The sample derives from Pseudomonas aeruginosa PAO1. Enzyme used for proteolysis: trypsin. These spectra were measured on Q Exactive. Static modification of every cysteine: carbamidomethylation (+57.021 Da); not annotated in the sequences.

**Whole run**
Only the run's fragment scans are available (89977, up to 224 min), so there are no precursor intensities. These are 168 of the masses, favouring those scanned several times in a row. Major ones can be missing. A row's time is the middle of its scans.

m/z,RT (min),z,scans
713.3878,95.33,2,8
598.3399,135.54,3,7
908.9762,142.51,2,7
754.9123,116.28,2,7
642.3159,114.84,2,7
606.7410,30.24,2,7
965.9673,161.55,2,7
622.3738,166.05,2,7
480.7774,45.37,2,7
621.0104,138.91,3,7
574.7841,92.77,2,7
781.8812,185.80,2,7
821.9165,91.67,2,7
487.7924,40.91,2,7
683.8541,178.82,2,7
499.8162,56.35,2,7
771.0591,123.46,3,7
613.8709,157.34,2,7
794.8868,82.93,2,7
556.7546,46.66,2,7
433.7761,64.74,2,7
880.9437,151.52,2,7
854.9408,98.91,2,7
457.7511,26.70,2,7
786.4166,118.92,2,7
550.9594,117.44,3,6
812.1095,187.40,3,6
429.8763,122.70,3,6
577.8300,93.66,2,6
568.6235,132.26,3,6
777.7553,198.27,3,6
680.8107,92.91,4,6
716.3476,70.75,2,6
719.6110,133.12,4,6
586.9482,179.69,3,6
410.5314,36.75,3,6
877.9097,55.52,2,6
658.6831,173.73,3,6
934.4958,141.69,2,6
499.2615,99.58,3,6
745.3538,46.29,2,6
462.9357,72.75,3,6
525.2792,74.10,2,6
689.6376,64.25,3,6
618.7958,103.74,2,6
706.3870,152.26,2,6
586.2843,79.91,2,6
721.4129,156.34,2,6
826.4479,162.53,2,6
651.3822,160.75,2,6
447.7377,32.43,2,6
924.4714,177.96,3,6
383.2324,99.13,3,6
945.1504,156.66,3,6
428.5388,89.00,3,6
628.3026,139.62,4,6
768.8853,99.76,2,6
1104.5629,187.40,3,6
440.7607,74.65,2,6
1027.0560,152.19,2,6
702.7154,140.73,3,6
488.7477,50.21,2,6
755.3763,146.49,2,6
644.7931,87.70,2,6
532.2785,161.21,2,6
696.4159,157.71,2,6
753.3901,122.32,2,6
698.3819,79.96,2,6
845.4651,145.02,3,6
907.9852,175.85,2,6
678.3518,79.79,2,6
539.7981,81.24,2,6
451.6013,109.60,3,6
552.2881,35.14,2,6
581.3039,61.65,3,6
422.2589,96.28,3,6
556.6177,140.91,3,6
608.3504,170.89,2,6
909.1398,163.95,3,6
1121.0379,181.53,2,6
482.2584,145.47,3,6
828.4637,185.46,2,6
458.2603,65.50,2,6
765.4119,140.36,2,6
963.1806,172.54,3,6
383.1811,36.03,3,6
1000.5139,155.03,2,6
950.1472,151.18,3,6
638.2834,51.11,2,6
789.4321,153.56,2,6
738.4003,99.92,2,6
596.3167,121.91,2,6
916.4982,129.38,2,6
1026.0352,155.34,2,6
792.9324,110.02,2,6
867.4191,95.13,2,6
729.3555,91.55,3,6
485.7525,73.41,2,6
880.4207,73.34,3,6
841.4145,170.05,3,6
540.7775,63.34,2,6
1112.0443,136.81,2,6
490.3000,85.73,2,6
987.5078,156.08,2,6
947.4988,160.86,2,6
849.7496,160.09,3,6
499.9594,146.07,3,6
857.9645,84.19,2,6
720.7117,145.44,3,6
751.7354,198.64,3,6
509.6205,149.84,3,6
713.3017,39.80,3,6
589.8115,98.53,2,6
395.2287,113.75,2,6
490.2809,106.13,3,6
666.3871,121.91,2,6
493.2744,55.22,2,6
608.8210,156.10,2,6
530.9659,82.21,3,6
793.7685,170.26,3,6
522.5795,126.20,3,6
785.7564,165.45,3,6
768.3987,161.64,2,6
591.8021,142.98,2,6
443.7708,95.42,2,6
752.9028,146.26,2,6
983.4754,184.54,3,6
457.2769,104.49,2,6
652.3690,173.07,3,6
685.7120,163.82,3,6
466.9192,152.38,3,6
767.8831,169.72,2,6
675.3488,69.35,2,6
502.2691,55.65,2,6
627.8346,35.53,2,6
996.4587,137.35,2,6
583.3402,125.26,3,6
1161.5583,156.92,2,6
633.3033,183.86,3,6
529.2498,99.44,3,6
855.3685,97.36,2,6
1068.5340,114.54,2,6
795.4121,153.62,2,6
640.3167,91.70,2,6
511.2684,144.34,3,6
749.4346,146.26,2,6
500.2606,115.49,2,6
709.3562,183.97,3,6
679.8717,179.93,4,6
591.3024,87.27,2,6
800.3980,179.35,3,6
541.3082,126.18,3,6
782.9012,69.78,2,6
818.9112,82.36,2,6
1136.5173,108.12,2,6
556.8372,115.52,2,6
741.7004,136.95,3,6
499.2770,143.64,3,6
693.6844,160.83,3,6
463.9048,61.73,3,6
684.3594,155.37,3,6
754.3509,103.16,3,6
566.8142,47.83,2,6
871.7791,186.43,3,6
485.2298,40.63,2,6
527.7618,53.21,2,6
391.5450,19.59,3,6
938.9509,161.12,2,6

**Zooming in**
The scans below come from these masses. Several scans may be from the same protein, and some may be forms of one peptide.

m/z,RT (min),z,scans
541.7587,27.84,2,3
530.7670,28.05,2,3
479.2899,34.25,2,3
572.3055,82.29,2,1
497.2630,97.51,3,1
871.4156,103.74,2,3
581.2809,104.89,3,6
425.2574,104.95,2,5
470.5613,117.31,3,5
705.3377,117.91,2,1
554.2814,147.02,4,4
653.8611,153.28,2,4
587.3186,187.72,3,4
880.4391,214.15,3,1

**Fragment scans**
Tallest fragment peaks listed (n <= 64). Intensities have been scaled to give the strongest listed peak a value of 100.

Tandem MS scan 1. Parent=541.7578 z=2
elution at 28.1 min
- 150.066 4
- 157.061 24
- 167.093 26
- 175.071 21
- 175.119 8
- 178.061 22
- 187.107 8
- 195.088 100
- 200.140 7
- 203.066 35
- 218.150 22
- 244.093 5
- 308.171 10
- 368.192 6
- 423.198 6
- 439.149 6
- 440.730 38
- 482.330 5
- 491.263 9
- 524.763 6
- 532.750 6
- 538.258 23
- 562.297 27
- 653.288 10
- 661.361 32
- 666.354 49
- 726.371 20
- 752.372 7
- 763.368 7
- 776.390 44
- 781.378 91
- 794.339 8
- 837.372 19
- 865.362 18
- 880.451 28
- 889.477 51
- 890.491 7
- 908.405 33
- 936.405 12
Interpretation: SDVDAQVGAAK, carrying a sodium ion in place of a proton (+21.982 Da) at an undetermined site
Est. probability: 90%
Protein: Polyhydroxyalkanoate synthesis protein PhaF (phaF, Q9HUC3)
Peak labels:
- 150.066 4 "n/a"
- 157.061 24 "n/a"
- 167.093 26 "n/a"
- 175.071 21 "a2"
- 175.119 8 "n/a"
- 178.061 22 "n/a"
- 187.107 8 "n/a"
- 195.088 100 "n/a"
- 200.140 7 "y2-18"
- 203.066 35 "b2"
- 218.150 22 "y2"
- 244.093 5 "n/a"
- 308.171 10 "n/a"
- 368.192 6 "n/a"
- 423.198 6 "n/a"
- 439.149 6 "b4"
- 440.730 38 "y9(2+)"
- 482.330 5 "n/a"
- 491.263 9 "n/a"
- 524.763 6 "n/a"
- 532.750 6 "precursor-18(2+)"
- 538.258 23 "n/a"
- 562.297 27 "n/a"
- 653.288 10 "n/a"
- 661.361 32 "n/a"
- 666.354 49 "n/a"
- 726.371 20 "n/a"
- 752.372 7 "n/a"
- 763.368 7 "y8-18"
- 776.390 44 "n/a"
- 781.378 91 "y8"
- 794.339 8 "b8"
- 837.372 19 "a9"
- 865.362 18 "b9"
- 880.451 28 "y9"
- 889.477 51 "n/a"
- 890.491 7 "n/a"
- 908.405 33 "a10"
- 936.405 12 "b10"

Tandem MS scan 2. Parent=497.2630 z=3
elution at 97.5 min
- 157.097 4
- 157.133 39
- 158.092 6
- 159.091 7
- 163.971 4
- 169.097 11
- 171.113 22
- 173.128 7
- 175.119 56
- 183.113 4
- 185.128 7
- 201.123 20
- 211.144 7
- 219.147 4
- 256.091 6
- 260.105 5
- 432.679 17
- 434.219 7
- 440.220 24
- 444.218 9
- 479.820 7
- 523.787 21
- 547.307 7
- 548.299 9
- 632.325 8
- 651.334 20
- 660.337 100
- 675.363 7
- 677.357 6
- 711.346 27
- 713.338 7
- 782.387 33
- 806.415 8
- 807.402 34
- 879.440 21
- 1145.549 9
Interpretation: AVGSEVSLFRPGDR
Est. probability: 60%
Protein: Zinc-type alcohol dehydrogenase-like protein (PA3567, Q9HY50), if the peptide is right
Peak labels:
- 157.097 4 "n/a"
- 157.133 39 "n/a"
- 158.092 6 "y1-17"
- 159.091 7 "n/a"
- 163.971 4 "n/a"
- 169.097 11 "n/a"
- 171.113 22 "b2"
- 173.128 7 "n/a"
- 175.119 56 "y1"
- 183.113 4 "n/a"
- 185.128 7 "n/a"
- 201.123 20 "n/a"
- 211.144 7 "n/a"
- 219.147 4 "n/a"
- 256.091 6 "n/a"
- 260.105 5 "n/a"
- 432.679 17 "n/a"
- 434.219 7 "n/a"
- 440.220 24 "n/a"
- 444.218 9 "y4"
- 479.820 7 "n/a"
- 523.787 21 "b10(2+)"
- 547.307 7 "n/a"
- 548.299 9 "n/a"
- 632.325 8 "n/a"
- 651.334 20 "y12-18(2+)"
- 660.337 100 "y12(2+)"
- 675.363 7 "n/a"
- 677.357 6 "n/a"
- 711.346 27 "n/a"
- 713.338 7 "n/a"
- 782.387 33 "n/a"
- 806.415 8 "n/a"
- 807.402 34 "n/a"
- 879.440 21 "n/a"
- 1145.549 9 "n/a"

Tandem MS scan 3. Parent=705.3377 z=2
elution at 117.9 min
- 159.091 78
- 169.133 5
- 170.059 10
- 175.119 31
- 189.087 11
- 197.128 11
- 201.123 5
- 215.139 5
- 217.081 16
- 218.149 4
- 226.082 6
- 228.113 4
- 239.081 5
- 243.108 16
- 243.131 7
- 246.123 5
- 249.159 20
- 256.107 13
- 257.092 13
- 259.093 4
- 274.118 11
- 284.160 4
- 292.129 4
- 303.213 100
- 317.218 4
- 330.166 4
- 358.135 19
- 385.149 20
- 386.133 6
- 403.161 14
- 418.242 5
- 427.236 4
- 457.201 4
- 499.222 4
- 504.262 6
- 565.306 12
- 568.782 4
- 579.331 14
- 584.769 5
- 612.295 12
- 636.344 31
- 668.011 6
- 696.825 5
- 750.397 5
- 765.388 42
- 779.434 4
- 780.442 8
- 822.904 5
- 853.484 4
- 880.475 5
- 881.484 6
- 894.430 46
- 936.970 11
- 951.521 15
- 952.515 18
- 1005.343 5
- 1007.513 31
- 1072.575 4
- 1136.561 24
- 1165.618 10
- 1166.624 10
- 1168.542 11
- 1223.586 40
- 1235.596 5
Interpretation: WSELEEAFDKR
Est. probability: 99%
Protein: Polyhydroxyalkanoate synthesis protein PhaF (phaF, Q9HUC3)
Peak labels:
- 159.091 78 "imm. W"
- 169.133 5 "n/a"
- 170.059 10 "n/a"
- 175.119 31 "y1"
- 189.087 11 "internal SE-28"
- 197.128 11 "n/a"
- 201.123 5 "n/a"
- 215.139 5 "internal EL-28"
- 217.081 16 "internal SE"
- 218.149 4 "n/a"
- 226.082 6 "n/a"
- 228.113 4 "n/a"
- 239.081 5 "n/a"
- 243.108 16 "n/a"
- 243.131 7 "internal EL"
- 246.123 5 "a2"
- 249.159 20 "n/a"
- 256.107 13 "b2-18"
- 257.092 13 "n/a"
- 259.093 4 "internal EE"
- 274.118 11 "b2"
- 284.160 4 "n/a"
- 292.129 4 "n/a"
- 303.213 100 "y2"
- 317.218 4 "n/a"
- 330.166 4 "internal SEL"
- 358.135 19 "n/a"
- 385.149 20 "b3-18"
- 386.133 6 "n/a"
- 403.161 14 "b3"
- 418.242 5 "y3"
- 427.236 4 "n/a"
- 457.201 4 "n/a"
- 499.222 4 "n/a"
- 504.262 6 "y8(2+)"
- 565.306 12 "y4"
- 568.782 4 "y9(2+)"
- 579.331 14 "n/a"
- 584.769 5 "n/a"
- 612.295 12 "y10(2+)"
- 636.344 31 "y5"
- 668.011 6 "n/a"
- 696.825 5 "precursor-17(2+)"
- 750.397 5 "n/a"
- 765.388 42 "y6"
- 779.434 4 "n/a"
- 780.442 8 "n/a"
- 822.904 5 "n/a"
- 853.484 4 "n/a"
- 880.475 5 "n/a"
- 881.484 6 "n/a"
- 894.430 46 "y7"
- 936.970 11 "n/a"
- 951.521 15 "n/a"
- 952.515 18 "n/a"
- 1005.343 5 "n/a"
- 1007.513 31 "y8"
- 1072.575 4 "n/a"
- 1136.561 24 "y9"
- 1165.618 10 "n/a"
- 1166.624 10 "n/a"
- 1168.542 11 "n/a"
- 1223.586 40 "y10"
- 1235.596 5 "n/a"
Likely interfering peptide: NQDVATSLGYLAR (2+, m/z 704.37): b2 243.108, b3 358.135, b4 457.201, y9 951.521, y11 1165.618

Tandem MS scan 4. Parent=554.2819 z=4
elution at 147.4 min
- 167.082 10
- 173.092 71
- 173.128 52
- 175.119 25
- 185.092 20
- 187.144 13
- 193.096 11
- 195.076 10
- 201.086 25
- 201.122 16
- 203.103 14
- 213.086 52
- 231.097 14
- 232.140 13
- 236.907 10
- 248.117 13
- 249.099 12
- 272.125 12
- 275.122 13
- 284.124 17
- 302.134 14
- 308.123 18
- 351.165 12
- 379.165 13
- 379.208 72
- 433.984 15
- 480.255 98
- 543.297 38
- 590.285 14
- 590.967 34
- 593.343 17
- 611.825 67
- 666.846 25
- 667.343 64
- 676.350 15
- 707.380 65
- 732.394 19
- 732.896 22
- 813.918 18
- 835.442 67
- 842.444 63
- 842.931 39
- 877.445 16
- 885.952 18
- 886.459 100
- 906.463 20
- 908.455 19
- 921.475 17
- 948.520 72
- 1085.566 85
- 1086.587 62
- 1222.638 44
Interpretation: AAETASGYIQHHLQNLTFGR
Est. probability: 99%
Protein: ATP synthase subunit a (atpB, Q9HT14)
Peak labels:
- 167.082 10 "n/a"
- 173.092 71 "internal TA"
- 173.128 52 "n/a"
- 175.119 25 "y1"
- 185.092 20 "n/a"
- 187.144 13 "n/a"
- 193.096 11 "n/a"
- 195.076 10 "n/a"
- 201.086 25 "internal AE"
- 201.122 16 "n/a"
- 203.103 14 "internal ET-28"
- 213.086 52 "internal ET-18"
- 231.097 14 "internal ET"
- 232.140 13 "y2"
- 236.907 10 "n/a"
- 248.117 13 "n/a"
- 249.099 12 "n/a"
- 272.125 12 "b3"
- 275.122 13 "internal HH"
- 284.124 17 "internal AET-18"
- 302.134 14 "internal AET"
- 308.123 18 "internal SGY"
- 351.165 12 "n/a"
- 379.165 13 "n/a"
- 379.208 72 "y3"
- 433.984 15 "n/a"
- 480.255 98 "y4"
- 543.297 38 "y9(2+)"
- 590.285 14 "n/a"
- 590.967 34 "y15(3+)"
- 593.343 17 "y5"
- 611.825 67 "y10(2+)"
- 666.846 25 "y11-18(2+)"
- 667.343 64 "y11-17(2+)"
- 676.350 15 "n/a"
- 707.380 65 "y6"
- 732.394 19 "y12(2+)"
- 732.896 22 "y12(2+) M+1"
- 813.918 18 "y13(2+)"
- 835.442 67 "y7"
- 842.444 63 "y14(2+)"
- 842.931 39 "n/a"
- 877.445 16 "y15-17(2+)"
- 885.952 18 "y15(2+)"
- 886.459 100 "n/a"
- 906.463 20 "n/a"
- 908.455 19 "n/a"
- 921.475 17 "y16(2+)"
- 948.520 72 "y8"
- 1085.566 85 "y9"
- 1086.587 62 "n/a"
- 1222.638 44 "y10"

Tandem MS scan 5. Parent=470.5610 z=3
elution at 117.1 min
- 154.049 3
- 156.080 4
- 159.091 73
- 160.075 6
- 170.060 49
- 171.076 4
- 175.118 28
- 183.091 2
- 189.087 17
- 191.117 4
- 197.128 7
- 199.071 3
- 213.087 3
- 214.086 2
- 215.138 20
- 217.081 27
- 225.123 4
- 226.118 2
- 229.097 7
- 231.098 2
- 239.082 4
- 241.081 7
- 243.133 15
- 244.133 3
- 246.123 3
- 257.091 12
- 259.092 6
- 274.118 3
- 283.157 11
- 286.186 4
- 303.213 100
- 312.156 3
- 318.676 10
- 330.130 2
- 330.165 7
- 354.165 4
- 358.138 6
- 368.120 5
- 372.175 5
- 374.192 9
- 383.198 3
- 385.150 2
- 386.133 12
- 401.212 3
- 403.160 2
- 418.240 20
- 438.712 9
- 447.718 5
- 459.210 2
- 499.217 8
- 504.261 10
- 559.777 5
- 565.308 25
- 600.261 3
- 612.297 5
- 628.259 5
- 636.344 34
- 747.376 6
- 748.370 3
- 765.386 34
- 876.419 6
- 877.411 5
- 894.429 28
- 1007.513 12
The same neutral mass as scan 3, in a different charge state. Recurring here: that scan's y3, y4, y5, y6, y7, y8, y8(2+) and y10(2+).
Interpretation: WSELEEAFDKR
Est. probability: 99%
Protein: Polyhydroxyalkanoate synthesis protein PhaF (phaF, Q9HUC3)
Peak labels:
- 154.049 3 "n/a"
- 156.080 4 "n/a"
- 159.091 73 "imm. W"
- 160.075 6 "n/a"
- 170.060 49 "n/a"
- 171.076 4 "n/a"
- 175.118 28 "y1"
- 183.091 2 "n/a"
- 189.087 17 "internal SE-28"
- 191.117 4 "n/a"
- 197.128 7 "n/a"
- 199.071 3 "internal SE-18"
- 213.087 3 "n/a"
- 214.086 2 "n/a"
- 215.138 20 "internal EL-28"
- 217.081 27 "internal SE"
- 225.123 4 "internal EL-18"
- 226.118 2 "n/a"
- 229.097 7 "n/a"
- 231.098 2 "internal EE-28"
- 239.082 4 "n/a"
- 241.081 7 "internal EE-18"
- 243.133 15 "internal EL"
- 244.133 3 "n/a"
- 246.123 3 "a2"
- 257.091 12 "n/a"
- 259.092 6 "internal EE"
- 274.118 3 "b2"
- 283.157 11 "y4(2+)"
- 286.186 4 "y2-17"
- 303.213 100 "y2"
- 312.156 3 "internal SEL-18"
- 318.676 10 "y5(2+)"
- 330.130 2 "internal EEA"
- 330.165 7 "internal SEL"
- 354.165 4 "internal ELE-18"
- 358.138 6 "n/a"
- 368.120 5 "n/a"
- 372.175 5 "internal ELE"
- 374.192 9 "y6-18(2+)"
- 383.198 3 "y6(2+)"
- 385.150 2 "b3-18"
- 386.133 12 "n/a"
- 401.212 3 "y3-17"
- 403.160 2 "b3"
- 418.240 20 "y3"
- 438.712 9 "y7-18(2+)"
- 447.718 5 "y7(2+)"
- 459.210 2 "internal SELE"
- 499.217 8 "n/a"
- 504.261 10 "y8(2+)"
- 559.777 5 "y9-18(2+)"
- 565.308 25 "y4"
- 600.261 3 "n/a"
- 612.297 5 "y10(2+)"
- 628.259 5 "n/a"
- 636.344 34 "y5"
- 747.376 6 "y6-18"
- 748.370 3 "n/a"
- 765.386 34 "y6"
- 876.419 6 "y7-18"
- 877.411 5 "y7-17"
- 894.429 28 "y7"
- 1007.513 12 "y8"

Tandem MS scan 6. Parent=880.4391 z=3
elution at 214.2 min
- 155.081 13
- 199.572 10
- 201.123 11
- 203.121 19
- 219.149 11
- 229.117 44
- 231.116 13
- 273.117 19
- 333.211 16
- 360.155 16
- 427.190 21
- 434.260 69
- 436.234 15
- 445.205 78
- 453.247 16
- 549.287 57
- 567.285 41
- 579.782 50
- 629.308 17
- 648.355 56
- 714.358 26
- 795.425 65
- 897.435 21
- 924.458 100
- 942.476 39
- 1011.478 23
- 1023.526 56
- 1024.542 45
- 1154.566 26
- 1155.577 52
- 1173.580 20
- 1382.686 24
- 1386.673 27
Interpretation: ATSGQPGGLQNFVEVMVEFVDTSVK
Est. probability: 99%
Protein: ATP synthase subunit a (atpB, Q9HT14)
Peak labels:
- 155.081 13 "b2-18"
- 199.572 10 "n/a"
- 201.123 11 "internal VE-28"
- 203.121 19 "internal VM-28"
- 219.149 11 "n/a"
- 229.117 44 "internal VE"
- 231.116 13 "internal VM"
- 273.117 19 "internal SGQ"
- 333.211 16 "y3"
- 360.155 16 "internal EVM"
- 427.190 21 "b5-18"
- 434.260 69 "y4"
- 436.234 15 "n/a"
- 445.205 78 "b5"
- 453.247 16 "internal PGGLQ"
- 549.287 57 "y5"
- 567.285 41 "internal PGGLQN"
- 579.782 50 "n/a"
- 629.308 17 "n/a"
- 648.355 56 "y6"
- 714.358 26 "n/a"
- 795.425 65 "y7"
- 897.435 21 "b10"
- 924.458 100 "y8"
- 942.476 39 "n/a"
- 1011.478 23 "b11"
- 1023.526 56 "y9"
- 1024.542 45 "n/a"
- 1154.566 26 "y10"
- 1155.577 52 "n/a"
- 1173.580 20 "n/a"
- 1382.686 24 "y12"
- 1386.673 27 "b14"

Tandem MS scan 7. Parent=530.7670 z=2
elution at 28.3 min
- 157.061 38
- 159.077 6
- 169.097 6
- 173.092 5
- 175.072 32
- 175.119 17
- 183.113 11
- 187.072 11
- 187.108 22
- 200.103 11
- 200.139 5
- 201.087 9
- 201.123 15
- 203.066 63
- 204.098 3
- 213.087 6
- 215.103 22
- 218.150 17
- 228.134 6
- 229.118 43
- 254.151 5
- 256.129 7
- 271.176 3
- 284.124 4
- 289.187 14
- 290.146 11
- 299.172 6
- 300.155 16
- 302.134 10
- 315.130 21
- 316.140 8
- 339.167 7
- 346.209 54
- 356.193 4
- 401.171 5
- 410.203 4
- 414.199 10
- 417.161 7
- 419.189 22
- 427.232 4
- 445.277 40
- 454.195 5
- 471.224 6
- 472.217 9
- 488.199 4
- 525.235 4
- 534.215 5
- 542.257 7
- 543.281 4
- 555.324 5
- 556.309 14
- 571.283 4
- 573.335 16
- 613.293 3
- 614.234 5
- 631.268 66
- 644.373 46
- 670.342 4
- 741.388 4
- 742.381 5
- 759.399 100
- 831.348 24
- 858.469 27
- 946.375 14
Relative to scan 1, the neutral mass is about 21.98 Da lighter. Recurring here: that scan's b2 and y2. Shifted by that mass: scan 1's b4 to 417.161, y8 to 759.399, y9 to 858.469.
Interpretation: SDVDAQVGAAK
Est. probability: 99%
Protein: Polyhydroxyalkanoate synthesis protein PhaF (phaF, Q9HUC3)
Peak labels:
- 157.061 38 "n/a"
- 159.077 6 "internal DA-28"
- 169.097 6 "n/a"
- 173.092 5 "n/a"
- 175.072 32 "a2"
- 175.119 17 "n/a"
- 183.113 11 "n/a"
- 187.072 11 "internal DA"
- 187.108 22 "internal DV-28"
- 200.103 11 "internal AQ"
- 200.139 5 "y2-18"
- 201.087 9 "n/a"
- 201.123 15 "y2-17"
- 203.066 63 "b2"
- 204.098 3 "n/a"
- 213.087 6 "n/a"
- 215.103 22 "internal DV"
- 218.150 17 "y2"
- 228.134 6 "internal QV"
- 229.118 43 "n/a"
- 254.151 5 "n/a"
- 256.129 7 "n/a"
- 271.176 3 "y3-18"
- 284.124 4 "b3-18"
- 289.187 14 "y3"
- 290.146 11 "n/a"
- 299.172 6 "internal AQV"
- 300.155 16 "n/a"
- 302.134 10 "b3"
- 315.130 21 "internal DAQ"
- 316.140 8 "n/a"
- 339.167 7 "n/a"
- 346.209 54 "y4"
- 356.193 4 "internal AQVG"
- 401.171 5 "n/a"
- 410.203 4 "n/a"
- 414.199 10 "internal VDAQ"
- 417.161 7 "b4"
- 419.189 22 "n/a"
- 427.232 4 "n/a"
- 445.277 40 "y5"
- 454.195 5 "n/a"
- 471.224 6 "n/a"
- 472.217 9 "n/a"
- 488.199 4 "b5"
- 525.235 4 "n/a"
- 534.215 5 "n/a"
- 542.257 7 "n/a"
- 543.281 4 "n/a"
- 555.324 5 "n/a"
- 556.309 14 "y6-17"
- 571.283 4 "n/a"
- 573.335 16 "y6"
- 613.293 3 "n/a"
- 614.234 5 "n/a"
- 631.268 66 "n/a"
- 644.373 46 "y7"
- 670.342 4 "n/a"
- 741.388 4 "y8-18"
- 742.381 5 "n/a"
- 759.399 100 "y8"
- 831.348 24 "n/a"
- 858.469 27 "y9"
- 946.375 14 "n/a"

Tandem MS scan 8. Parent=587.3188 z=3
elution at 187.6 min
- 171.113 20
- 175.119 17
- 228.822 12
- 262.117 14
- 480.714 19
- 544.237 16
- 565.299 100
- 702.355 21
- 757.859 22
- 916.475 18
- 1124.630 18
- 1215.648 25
Interpretation: GIGGFLGELTLHPFSSK
Est. probability: 90%
Protein: ATP synthase subunit a (atpB, Q9HT14)
Peak labels:
- 171.113 20 "b2"
- 175.119 17 "n/a"
- 228.822 12 "n/a"
- 262.117 14 "internal GGF"
- 480.714 19 "n/a"
- 544.237 16 "n/a"
- 565.299 100 "y5"
- 702.355 21 "y6"
- 757.859 22 "n/a"
- 916.475 18 "y8"
- 1124.630 18 "n/a"
- 1215.648 25 "y11"

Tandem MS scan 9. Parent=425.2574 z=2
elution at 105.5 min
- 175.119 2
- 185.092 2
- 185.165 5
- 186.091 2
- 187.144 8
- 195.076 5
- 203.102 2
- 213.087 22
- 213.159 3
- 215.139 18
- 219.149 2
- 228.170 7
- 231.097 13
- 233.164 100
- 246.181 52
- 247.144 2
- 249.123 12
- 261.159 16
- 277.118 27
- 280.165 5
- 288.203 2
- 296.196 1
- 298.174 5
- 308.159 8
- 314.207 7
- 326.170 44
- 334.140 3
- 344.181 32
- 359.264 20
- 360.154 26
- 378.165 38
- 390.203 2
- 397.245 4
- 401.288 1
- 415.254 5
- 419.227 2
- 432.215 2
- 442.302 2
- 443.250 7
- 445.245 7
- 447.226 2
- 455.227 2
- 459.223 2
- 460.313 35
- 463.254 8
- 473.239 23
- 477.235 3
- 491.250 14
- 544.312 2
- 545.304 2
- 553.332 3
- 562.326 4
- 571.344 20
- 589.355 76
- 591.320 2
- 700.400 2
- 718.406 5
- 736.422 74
Interpretation: LFETLVK
Est. probability: 99%
Protein: Polyhydroxyalkanoate synthesis protein PhaF (phaF, Q9HUC3)
Peak labels:
- 175.119 2 "n/a"
- 185.092 2 "n/a"
- 185.165 5 "internal LV-28"
- 186.091 2 "n/a"
- 187.144 8 "internal TL-28"
- 195.076 5 "n/a"
- 203.102 2 "internal ET-28"
- 213.087 22 "internal ET-18"
- 213.159 3 "internal LV"
- 215.139 18 "internal TL"
- 219.149 2 "n/a"
- 228.170 7 "y2-18"
- 231.097 13 "internal ET"
- 233.164 100 "a2"
- 246.181 52 "y2"
- 247.144 2 "n/a"
- 249.123 12 "internal FE-28"
- 261.159 16 "b2"
- 277.118 27 "internal FE"
- 280.165 5 "n/a"
- 288.203 2 "n/a"
- 296.196 1 "internal TLV-18"
- 298.174 5 "n/a"
- 308.159 8 "n/a"
- 314.207 7 "internal TLV"
- 326.170 44 "internal ETL-18"
- 334.140 3 "n/a"
- 344.181 32 "internal ETL"
- 359.264 20 "y3"
- 360.154 26 "internal FET-18"
- 378.165 38 "internal FET"
- 390.203 2 "b3"
- 397.245 4 "n/a"
- 401.288 1 "n/a"
- 415.254 5 "n/a"
- 419.227 2 "n/a"
- 432.215 2 "n/a"
- 442.302 2 "y4-18"
- 443.250 7 "internal ETLV"
- 445.245 7 "n/a"
- 447.226 2 "n/a"
- 455.227 2 "n/a"
- 459.223 2 "n/a"
- 460.313 35 "y4"
- 463.254 8 "a4"
- 473.239 23 "b4-18"
- 477.235 3 "n/a"
- 491.250 14 "b4"
- 544.312 2 "n/a"
- 545.304 2 "n/a"
- 553.332 3 "n/a"
- 562.326 4 "n/a"
- 571.344 20 "y5-18"
- 589.355 76 "y5"
- 591.320 2 "n/a"
- 700.400 2 "n/a"
- 718.406 5 "y6-18"
- 736.422 74 "y6"

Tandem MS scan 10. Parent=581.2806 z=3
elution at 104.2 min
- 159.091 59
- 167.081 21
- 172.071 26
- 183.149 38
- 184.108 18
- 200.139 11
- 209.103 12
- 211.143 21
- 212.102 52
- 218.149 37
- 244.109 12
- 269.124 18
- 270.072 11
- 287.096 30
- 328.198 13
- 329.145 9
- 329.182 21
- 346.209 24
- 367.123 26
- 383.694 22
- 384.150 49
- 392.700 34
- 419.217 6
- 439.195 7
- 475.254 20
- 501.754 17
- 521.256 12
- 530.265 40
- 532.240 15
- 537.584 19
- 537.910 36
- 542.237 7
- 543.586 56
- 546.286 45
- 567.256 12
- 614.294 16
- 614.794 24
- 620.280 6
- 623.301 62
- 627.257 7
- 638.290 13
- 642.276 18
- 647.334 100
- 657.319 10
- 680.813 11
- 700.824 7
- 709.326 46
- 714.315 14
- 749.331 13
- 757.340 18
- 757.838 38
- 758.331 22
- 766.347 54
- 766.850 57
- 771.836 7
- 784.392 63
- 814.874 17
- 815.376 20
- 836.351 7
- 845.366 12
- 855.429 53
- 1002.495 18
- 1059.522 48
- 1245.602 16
Interpretation: LPNGDWGFAHTAEQAK
Est. probability: 99%
Protein: ATP synthase subunit a (atpB, Q9HT14)
Peak labels:
- 159.091 59 "imm. W"
- 167.081 21 "n/a"
- 172.071 26 "internal NG"
- 183.149 38 "a2"
- 184.108 18 "internal PN-28"
- 200.139 11 "y2-18"
- 209.103 12 "internal AH"
- 211.143 21 "b2"
- 212.102 52 "internal PN"
- 218.149 37 "y2"
- 244.109 12 "internal WG"
- 269.124 18 "internal PNG"
- 270.072 11 "n/a"
- 287.096 30 "internal NGD"
- 328.198 13 "y3-18"
- 329.145 9 "internal AEQ"
- 329.182 21 "y3-17"
- 346.209 24 "y3"
- 367.123 26 "n/a"
- 383.694 22 "y7-18(2+)"
- 384.150 49 "internal PNGD"
- 392.700 34 "y7(2+)"
- 419.217 6 "y8-18(2+)"
- 439.195 7 "internal HTAE"
- 475.254 20 "y4"
- 501.754 17 "y9(2+)"
- 521.256 12 "y10-18(2+)"
- 530.265 40 "y10(2+)"
- 532.240 15 "n/a"
- 537.584 19 "n/a"
- 537.910 36 "n/a"
- 542.237 7 "n/a"
- 543.586 56 "y15(3+)"
- 546.286 45 "y5"
- 567.256 12 "n/a"
- 614.294 16 "y11-18(2+)"
- 614.794 24 "y11-17(2+)"
- 620.280 6 "n/a"
- 623.301 62 "y11(2+)"
- 627.257 7 "n/a"
- 638.290 13 "n/a"
- 642.276 18 "n/a"
- 647.334 100 "y6"
- 657.319 10 "n/a"
- 680.813 11 "y12(2+)"
- 700.824 7 "n/a"
- 709.326 46 "y13(2+)"
- 714.315 14 "n/a"
- 749.331 13 "n/a"
- 757.340 18 "y14-18(2+)"
- 757.838 38 "y14-17(2+)"
- 758.331 22 "n/a"
- 766.347 54 "y14(2+)"
- 766.850 57 "y14(2+) M+1"
- 771.836 7 "n/a"
- 784.392 63 "y7"
- 814.874 17 "y15(2+)"
- 815.376 20 "y15(2+) M+1"
- 836.351 7 "n/a"
- 845.366 12 "n/a"
- 855.429 53 "y8"
- 1002.495 18 "y9"
- 1059.522 48 "y10"
- 1245.602 16 "y11"

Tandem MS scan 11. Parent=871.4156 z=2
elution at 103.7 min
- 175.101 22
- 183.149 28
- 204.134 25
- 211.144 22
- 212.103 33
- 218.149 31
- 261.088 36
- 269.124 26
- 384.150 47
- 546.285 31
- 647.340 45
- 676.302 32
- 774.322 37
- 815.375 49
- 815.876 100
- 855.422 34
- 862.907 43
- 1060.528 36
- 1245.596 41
Same neutral mass as scan 10, at another charge. The peaks in common include scan 10's b2, y2, y5, y6, y8 and y11.
Interpretation: LPNGDWGFAHTAEQAK
Est. probability: 90%
Protein: ATP synthase subunit a (atpB, Q9HT14)
Peak labels:
- 175.101 22 "n/a"
- 183.149 28 "a2"
- 204.134 25 "n/a"
- 211.144 22 "b2"
- 212.103 33 "n/a"
- 218.149 31 "y2"
- 261.088 36 "n/a"
- 269.124 26 "internal PNG"
- 384.150 47 "internal PNGD"
- 546.285 31 "y5"
- 647.340 45 "y6"
- 676.302 32 "n/a"
- 774.322 37 "n/a"
- 815.375 49 "n/a"
- 815.876 100 "n/a"
- 855.422 34 "y8"
- 862.907 43 "precursor-17(2+)"
- 1060.528 36 "n/a"
- 1245.596 41 "y11"

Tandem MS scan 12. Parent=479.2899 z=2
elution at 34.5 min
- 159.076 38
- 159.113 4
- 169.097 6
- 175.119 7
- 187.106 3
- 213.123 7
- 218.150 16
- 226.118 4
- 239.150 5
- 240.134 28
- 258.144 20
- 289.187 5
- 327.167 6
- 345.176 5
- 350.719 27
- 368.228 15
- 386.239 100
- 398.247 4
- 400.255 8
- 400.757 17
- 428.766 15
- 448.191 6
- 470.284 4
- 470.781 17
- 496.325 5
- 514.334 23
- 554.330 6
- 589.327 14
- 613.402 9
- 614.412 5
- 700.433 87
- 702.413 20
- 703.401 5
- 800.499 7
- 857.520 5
Interpretation: TGVSVKPAAK
Est. probability: 99%
Protein: Polyhydroxyalkanoate synthesis protein PhaF (phaF, Q9HUC3)
Peak labels:
- 159.076 38 "b2"
- 159.113 4 "internal VS-28"
- 169.097 6 "internal PA"
- 175.119 7 "n/a"
- 187.106 3 "internal VS"
- 213.123 7 "n/a"
- 218.150 16 "y2"
- 226.118 4 "n/a"
- 239.150 5 "n/a"
- 240.134 28 "b3-18"
- 258.144 20 "b3"
- 289.187 5 "y3"
- 327.167 6 "b4-18"
- 345.176 5 "b4"
- 350.719 27 "y7(2+)"
- 368.228 15 "y4-18"
- 386.239 100 "y4"
- 398.247 4 "n/a"
- 400.255 8 "y8(2+)"
- 400.757 17 "n/a"
- 428.766 15 "y9(2+)"
- 448.191 6 "n/a"
- 470.284 4 "precursor-18(2+)"
- 470.781 17 "precursor-17(2+)"
- 496.325 5 "n/a"
- 514.334 23 "y5"
- 554.330 6 "b6-18"
- 589.327 14 "n/a"
- 613.402 9 "y6"
- 614.412 5 "n/a"
- 700.433 87 "y7"
- 702.413 20 "n/a"
- 703.401 5 "n/a"
- 800.499 7 "n/a"
- 857.520 5 "n/a"

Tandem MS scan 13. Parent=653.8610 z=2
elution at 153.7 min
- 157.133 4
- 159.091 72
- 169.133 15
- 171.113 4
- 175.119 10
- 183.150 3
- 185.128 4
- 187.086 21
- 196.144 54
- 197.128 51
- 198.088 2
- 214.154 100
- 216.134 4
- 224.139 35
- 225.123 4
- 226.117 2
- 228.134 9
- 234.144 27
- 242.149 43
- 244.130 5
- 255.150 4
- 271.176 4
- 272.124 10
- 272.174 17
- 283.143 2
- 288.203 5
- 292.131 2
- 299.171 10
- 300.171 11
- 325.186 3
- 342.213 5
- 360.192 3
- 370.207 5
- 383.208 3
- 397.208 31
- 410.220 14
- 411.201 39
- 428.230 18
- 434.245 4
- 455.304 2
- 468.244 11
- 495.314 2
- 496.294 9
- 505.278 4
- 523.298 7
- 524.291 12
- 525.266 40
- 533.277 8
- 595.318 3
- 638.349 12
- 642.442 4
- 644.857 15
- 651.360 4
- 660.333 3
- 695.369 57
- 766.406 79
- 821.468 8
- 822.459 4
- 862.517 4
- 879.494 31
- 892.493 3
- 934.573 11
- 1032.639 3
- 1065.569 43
Interpretation: QIWLAGLGAYSK
Est. probability: 99%
Protein: Polyhydroxyalkanoate synthesis protein PhaF (phaF, Q9HUC3)
Peak labels:
- 157.133 4 "internal LA-28"
- 159.091 72 "imm. W"
- 169.133 15 "n/a"
- 171.113 4 "internal GL"
- 175.119 10 "n/a"
- 183.150 3 "n/a"
- 185.128 4 "internal LA"
- 187.086 21 "n/a"
- 196.144 54 "n/a"
- 197.128 51 "n/a"
- 198.088 2 "n/a"
- 214.154 100 "a2"
- 216.134 4 "y2-18"
- 224.139 35 "b2-18"
- 225.123 4 "b2-17"
- 226.117 2 "n/a"
- 228.134 9 "internal GLG"
- 234.144 27 "y2"
- 242.149 43 "b2"
- 244.130 5 "n/a"
- 255.150 4 "n/a"
- 271.176 4 "n/a"
- 272.124 10 "n/a"
- 272.174 17 "internal IW-28"
- 283.143 2 "n/a"
- 288.203 5 "n/a"
- 292.131 2 "internal GAY"
- 299.171 10 "internal AGLG"
- 300.171 11 "internal IW"
- 325.186 3 "n/a"
- 342.213 5 "n/a"
- 360.192 3 "n/a"
- 370.207 5 "n/a"
- 383.208 3 "n/a"
- 397.208 31 "y3"
- 410.220 14 "b3-18"
- 411.201 39 "b3-17"
- 428.230 18 "b3"
- 434.245 4 "n/a"
- 455.304 2 "n/a"
- 468.244 11 "y4"
- 495.314 2 "n/a"
- 496.294 9 "n/a"
- 505.278 4 "n/a"
- 523.298 7 "b4-18"
- 524.291 12 "b4-17"
- 525.266 40 "y5"
- 533.277 8 "n/a"
- 595.318 3 "b5-17"
- 638.349 12 "y6"
- 642.442 4 "n/a"
- 644.857 15 "precursor-18(2+)"
- 651.360 4 "b6-18"
- 660.333 3 "n/a"
- 695.369 57 "y7"
- 766.406 79 "y8"
- 821.468 8 "b8-18"
- 822.459 4 "n/a"
- 862.517 4 "n/a"
- 879.494 31 "y9"
- 892.493 3 "b9-18"
- 934.573 11 "n/a"
- 1032.639 3 "n/a"
- 1065.569 43 "y10"

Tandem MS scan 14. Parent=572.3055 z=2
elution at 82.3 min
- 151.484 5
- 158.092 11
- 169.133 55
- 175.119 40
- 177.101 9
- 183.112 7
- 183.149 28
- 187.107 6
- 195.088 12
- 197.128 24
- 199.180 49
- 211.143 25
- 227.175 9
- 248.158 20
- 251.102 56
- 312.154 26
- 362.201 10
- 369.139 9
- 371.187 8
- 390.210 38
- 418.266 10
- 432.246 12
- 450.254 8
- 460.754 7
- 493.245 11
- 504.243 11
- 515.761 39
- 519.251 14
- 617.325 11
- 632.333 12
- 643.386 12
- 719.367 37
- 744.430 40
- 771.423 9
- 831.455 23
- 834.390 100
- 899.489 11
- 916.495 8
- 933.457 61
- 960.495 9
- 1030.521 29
Interpretation: LPVDSLESAGR
Est. probability: 99%
Protein: Ribokinase (rbsK, Q9I2F4)
Peak labels:
- 151.484 5 "n/a"
- 158.092 11 "y1-17"
- 169.133 55 "internal PV-28"
- 175.119 40 "y1"
- 177.101 9 "n/a"
- 183.112 7 "n/a"
- 183.149 28 "a2"
- 187.107 6 "n/a"
- 195.088 12 "n/a"
- 197.128 24 "internal PV"
- 199.180 49 "n/a"
- 211.143 25 "b2"
- 227.175 9 "n/a"
- 248.158 20 "n/a"
- 251.102 56 "n/a"
- 312.154 26 "internal PVD"
- 362.201 10 "n/a"
- 369.139 9 "n/a"
- 371.187 8 "n/a"
- 390.210 38 "y4"
- 418.266 10 "n/a"
- 432.246 12 "n/a"
- 450.254 8 "n/a"
- 460.754 7 "n/a"
- 493.245 11 "n/a"
- 504.243 11 "n/a"
- 515.761 39 "y10(2+)"
- 519.251 14 "y5"
- 617.325 11 "n/a"
- 632.333 12 "y6"
- 643.386 12 "n/a"
- 719.367 37 "y7"
- 744.430 40 "n/a"
- 771.423 9 "n/a"
- 831.455 23 "n/a"
- 834.390 100 "y8"
- 899.489 11 "n/a"
- 916.495 8 "n/a"
- 933.457 61 "y9"
- 960.495 9 "n/a"
- 1030.521 29 "y10"

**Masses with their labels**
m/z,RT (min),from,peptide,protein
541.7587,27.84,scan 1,"SDVDAQVGAAK, carrying a sodium ion in place of a proton (+21.982 Da) at an undetermined site",phaF
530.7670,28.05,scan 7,SDVDAQVGAAK,phaF
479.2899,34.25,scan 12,TGVSVKPAAK,phaF
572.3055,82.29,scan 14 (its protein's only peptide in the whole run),LPVDSLESAGR,rbsK (rests on one peptide)
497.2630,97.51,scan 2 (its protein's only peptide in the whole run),AVGSEVSLFRPGDR (uncertain),"Zinc-type alcohol dehydrogenase-like protein (Q9HY50), if the peptide is right (rests on one peptide)"
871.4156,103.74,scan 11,LPNGDWGFAHTAEQAK,atpB
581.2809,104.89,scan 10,LPNGDWGFAHTAEQAK,atpB
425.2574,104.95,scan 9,LFETLVK,phaF
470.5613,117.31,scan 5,WSELEEAFDKR,phaF
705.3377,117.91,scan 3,WSELEEAFDKR,phaF
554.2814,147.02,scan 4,AAETASGYIQHHLQNLTFGR,atpB
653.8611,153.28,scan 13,QIWLAGLGAYSK,phaF
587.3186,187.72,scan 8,GIGGFLGELTLHPFSSK,atpB
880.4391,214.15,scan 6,ATSGQPGGLQNFVEVMVEFVDTSVK,atpB

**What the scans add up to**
- Scans 1, 3, 5, 7, 9, 12 and 13: 5 peptides of Polyhydroxyalkanoate synthesis protein PhaF (phaF, Q9HUC3). These scans cover residues 23-34, 42-48, 59-69, 90-100 and 134-143 of its 309 residues.
- Scans 4, 6, 8, 10 and 11: 4 peptides of ATP synthase subunit a (atpB, Q9HT14). These scans cover residues 2-37, 70-94 and 175-191 of its 289 residues.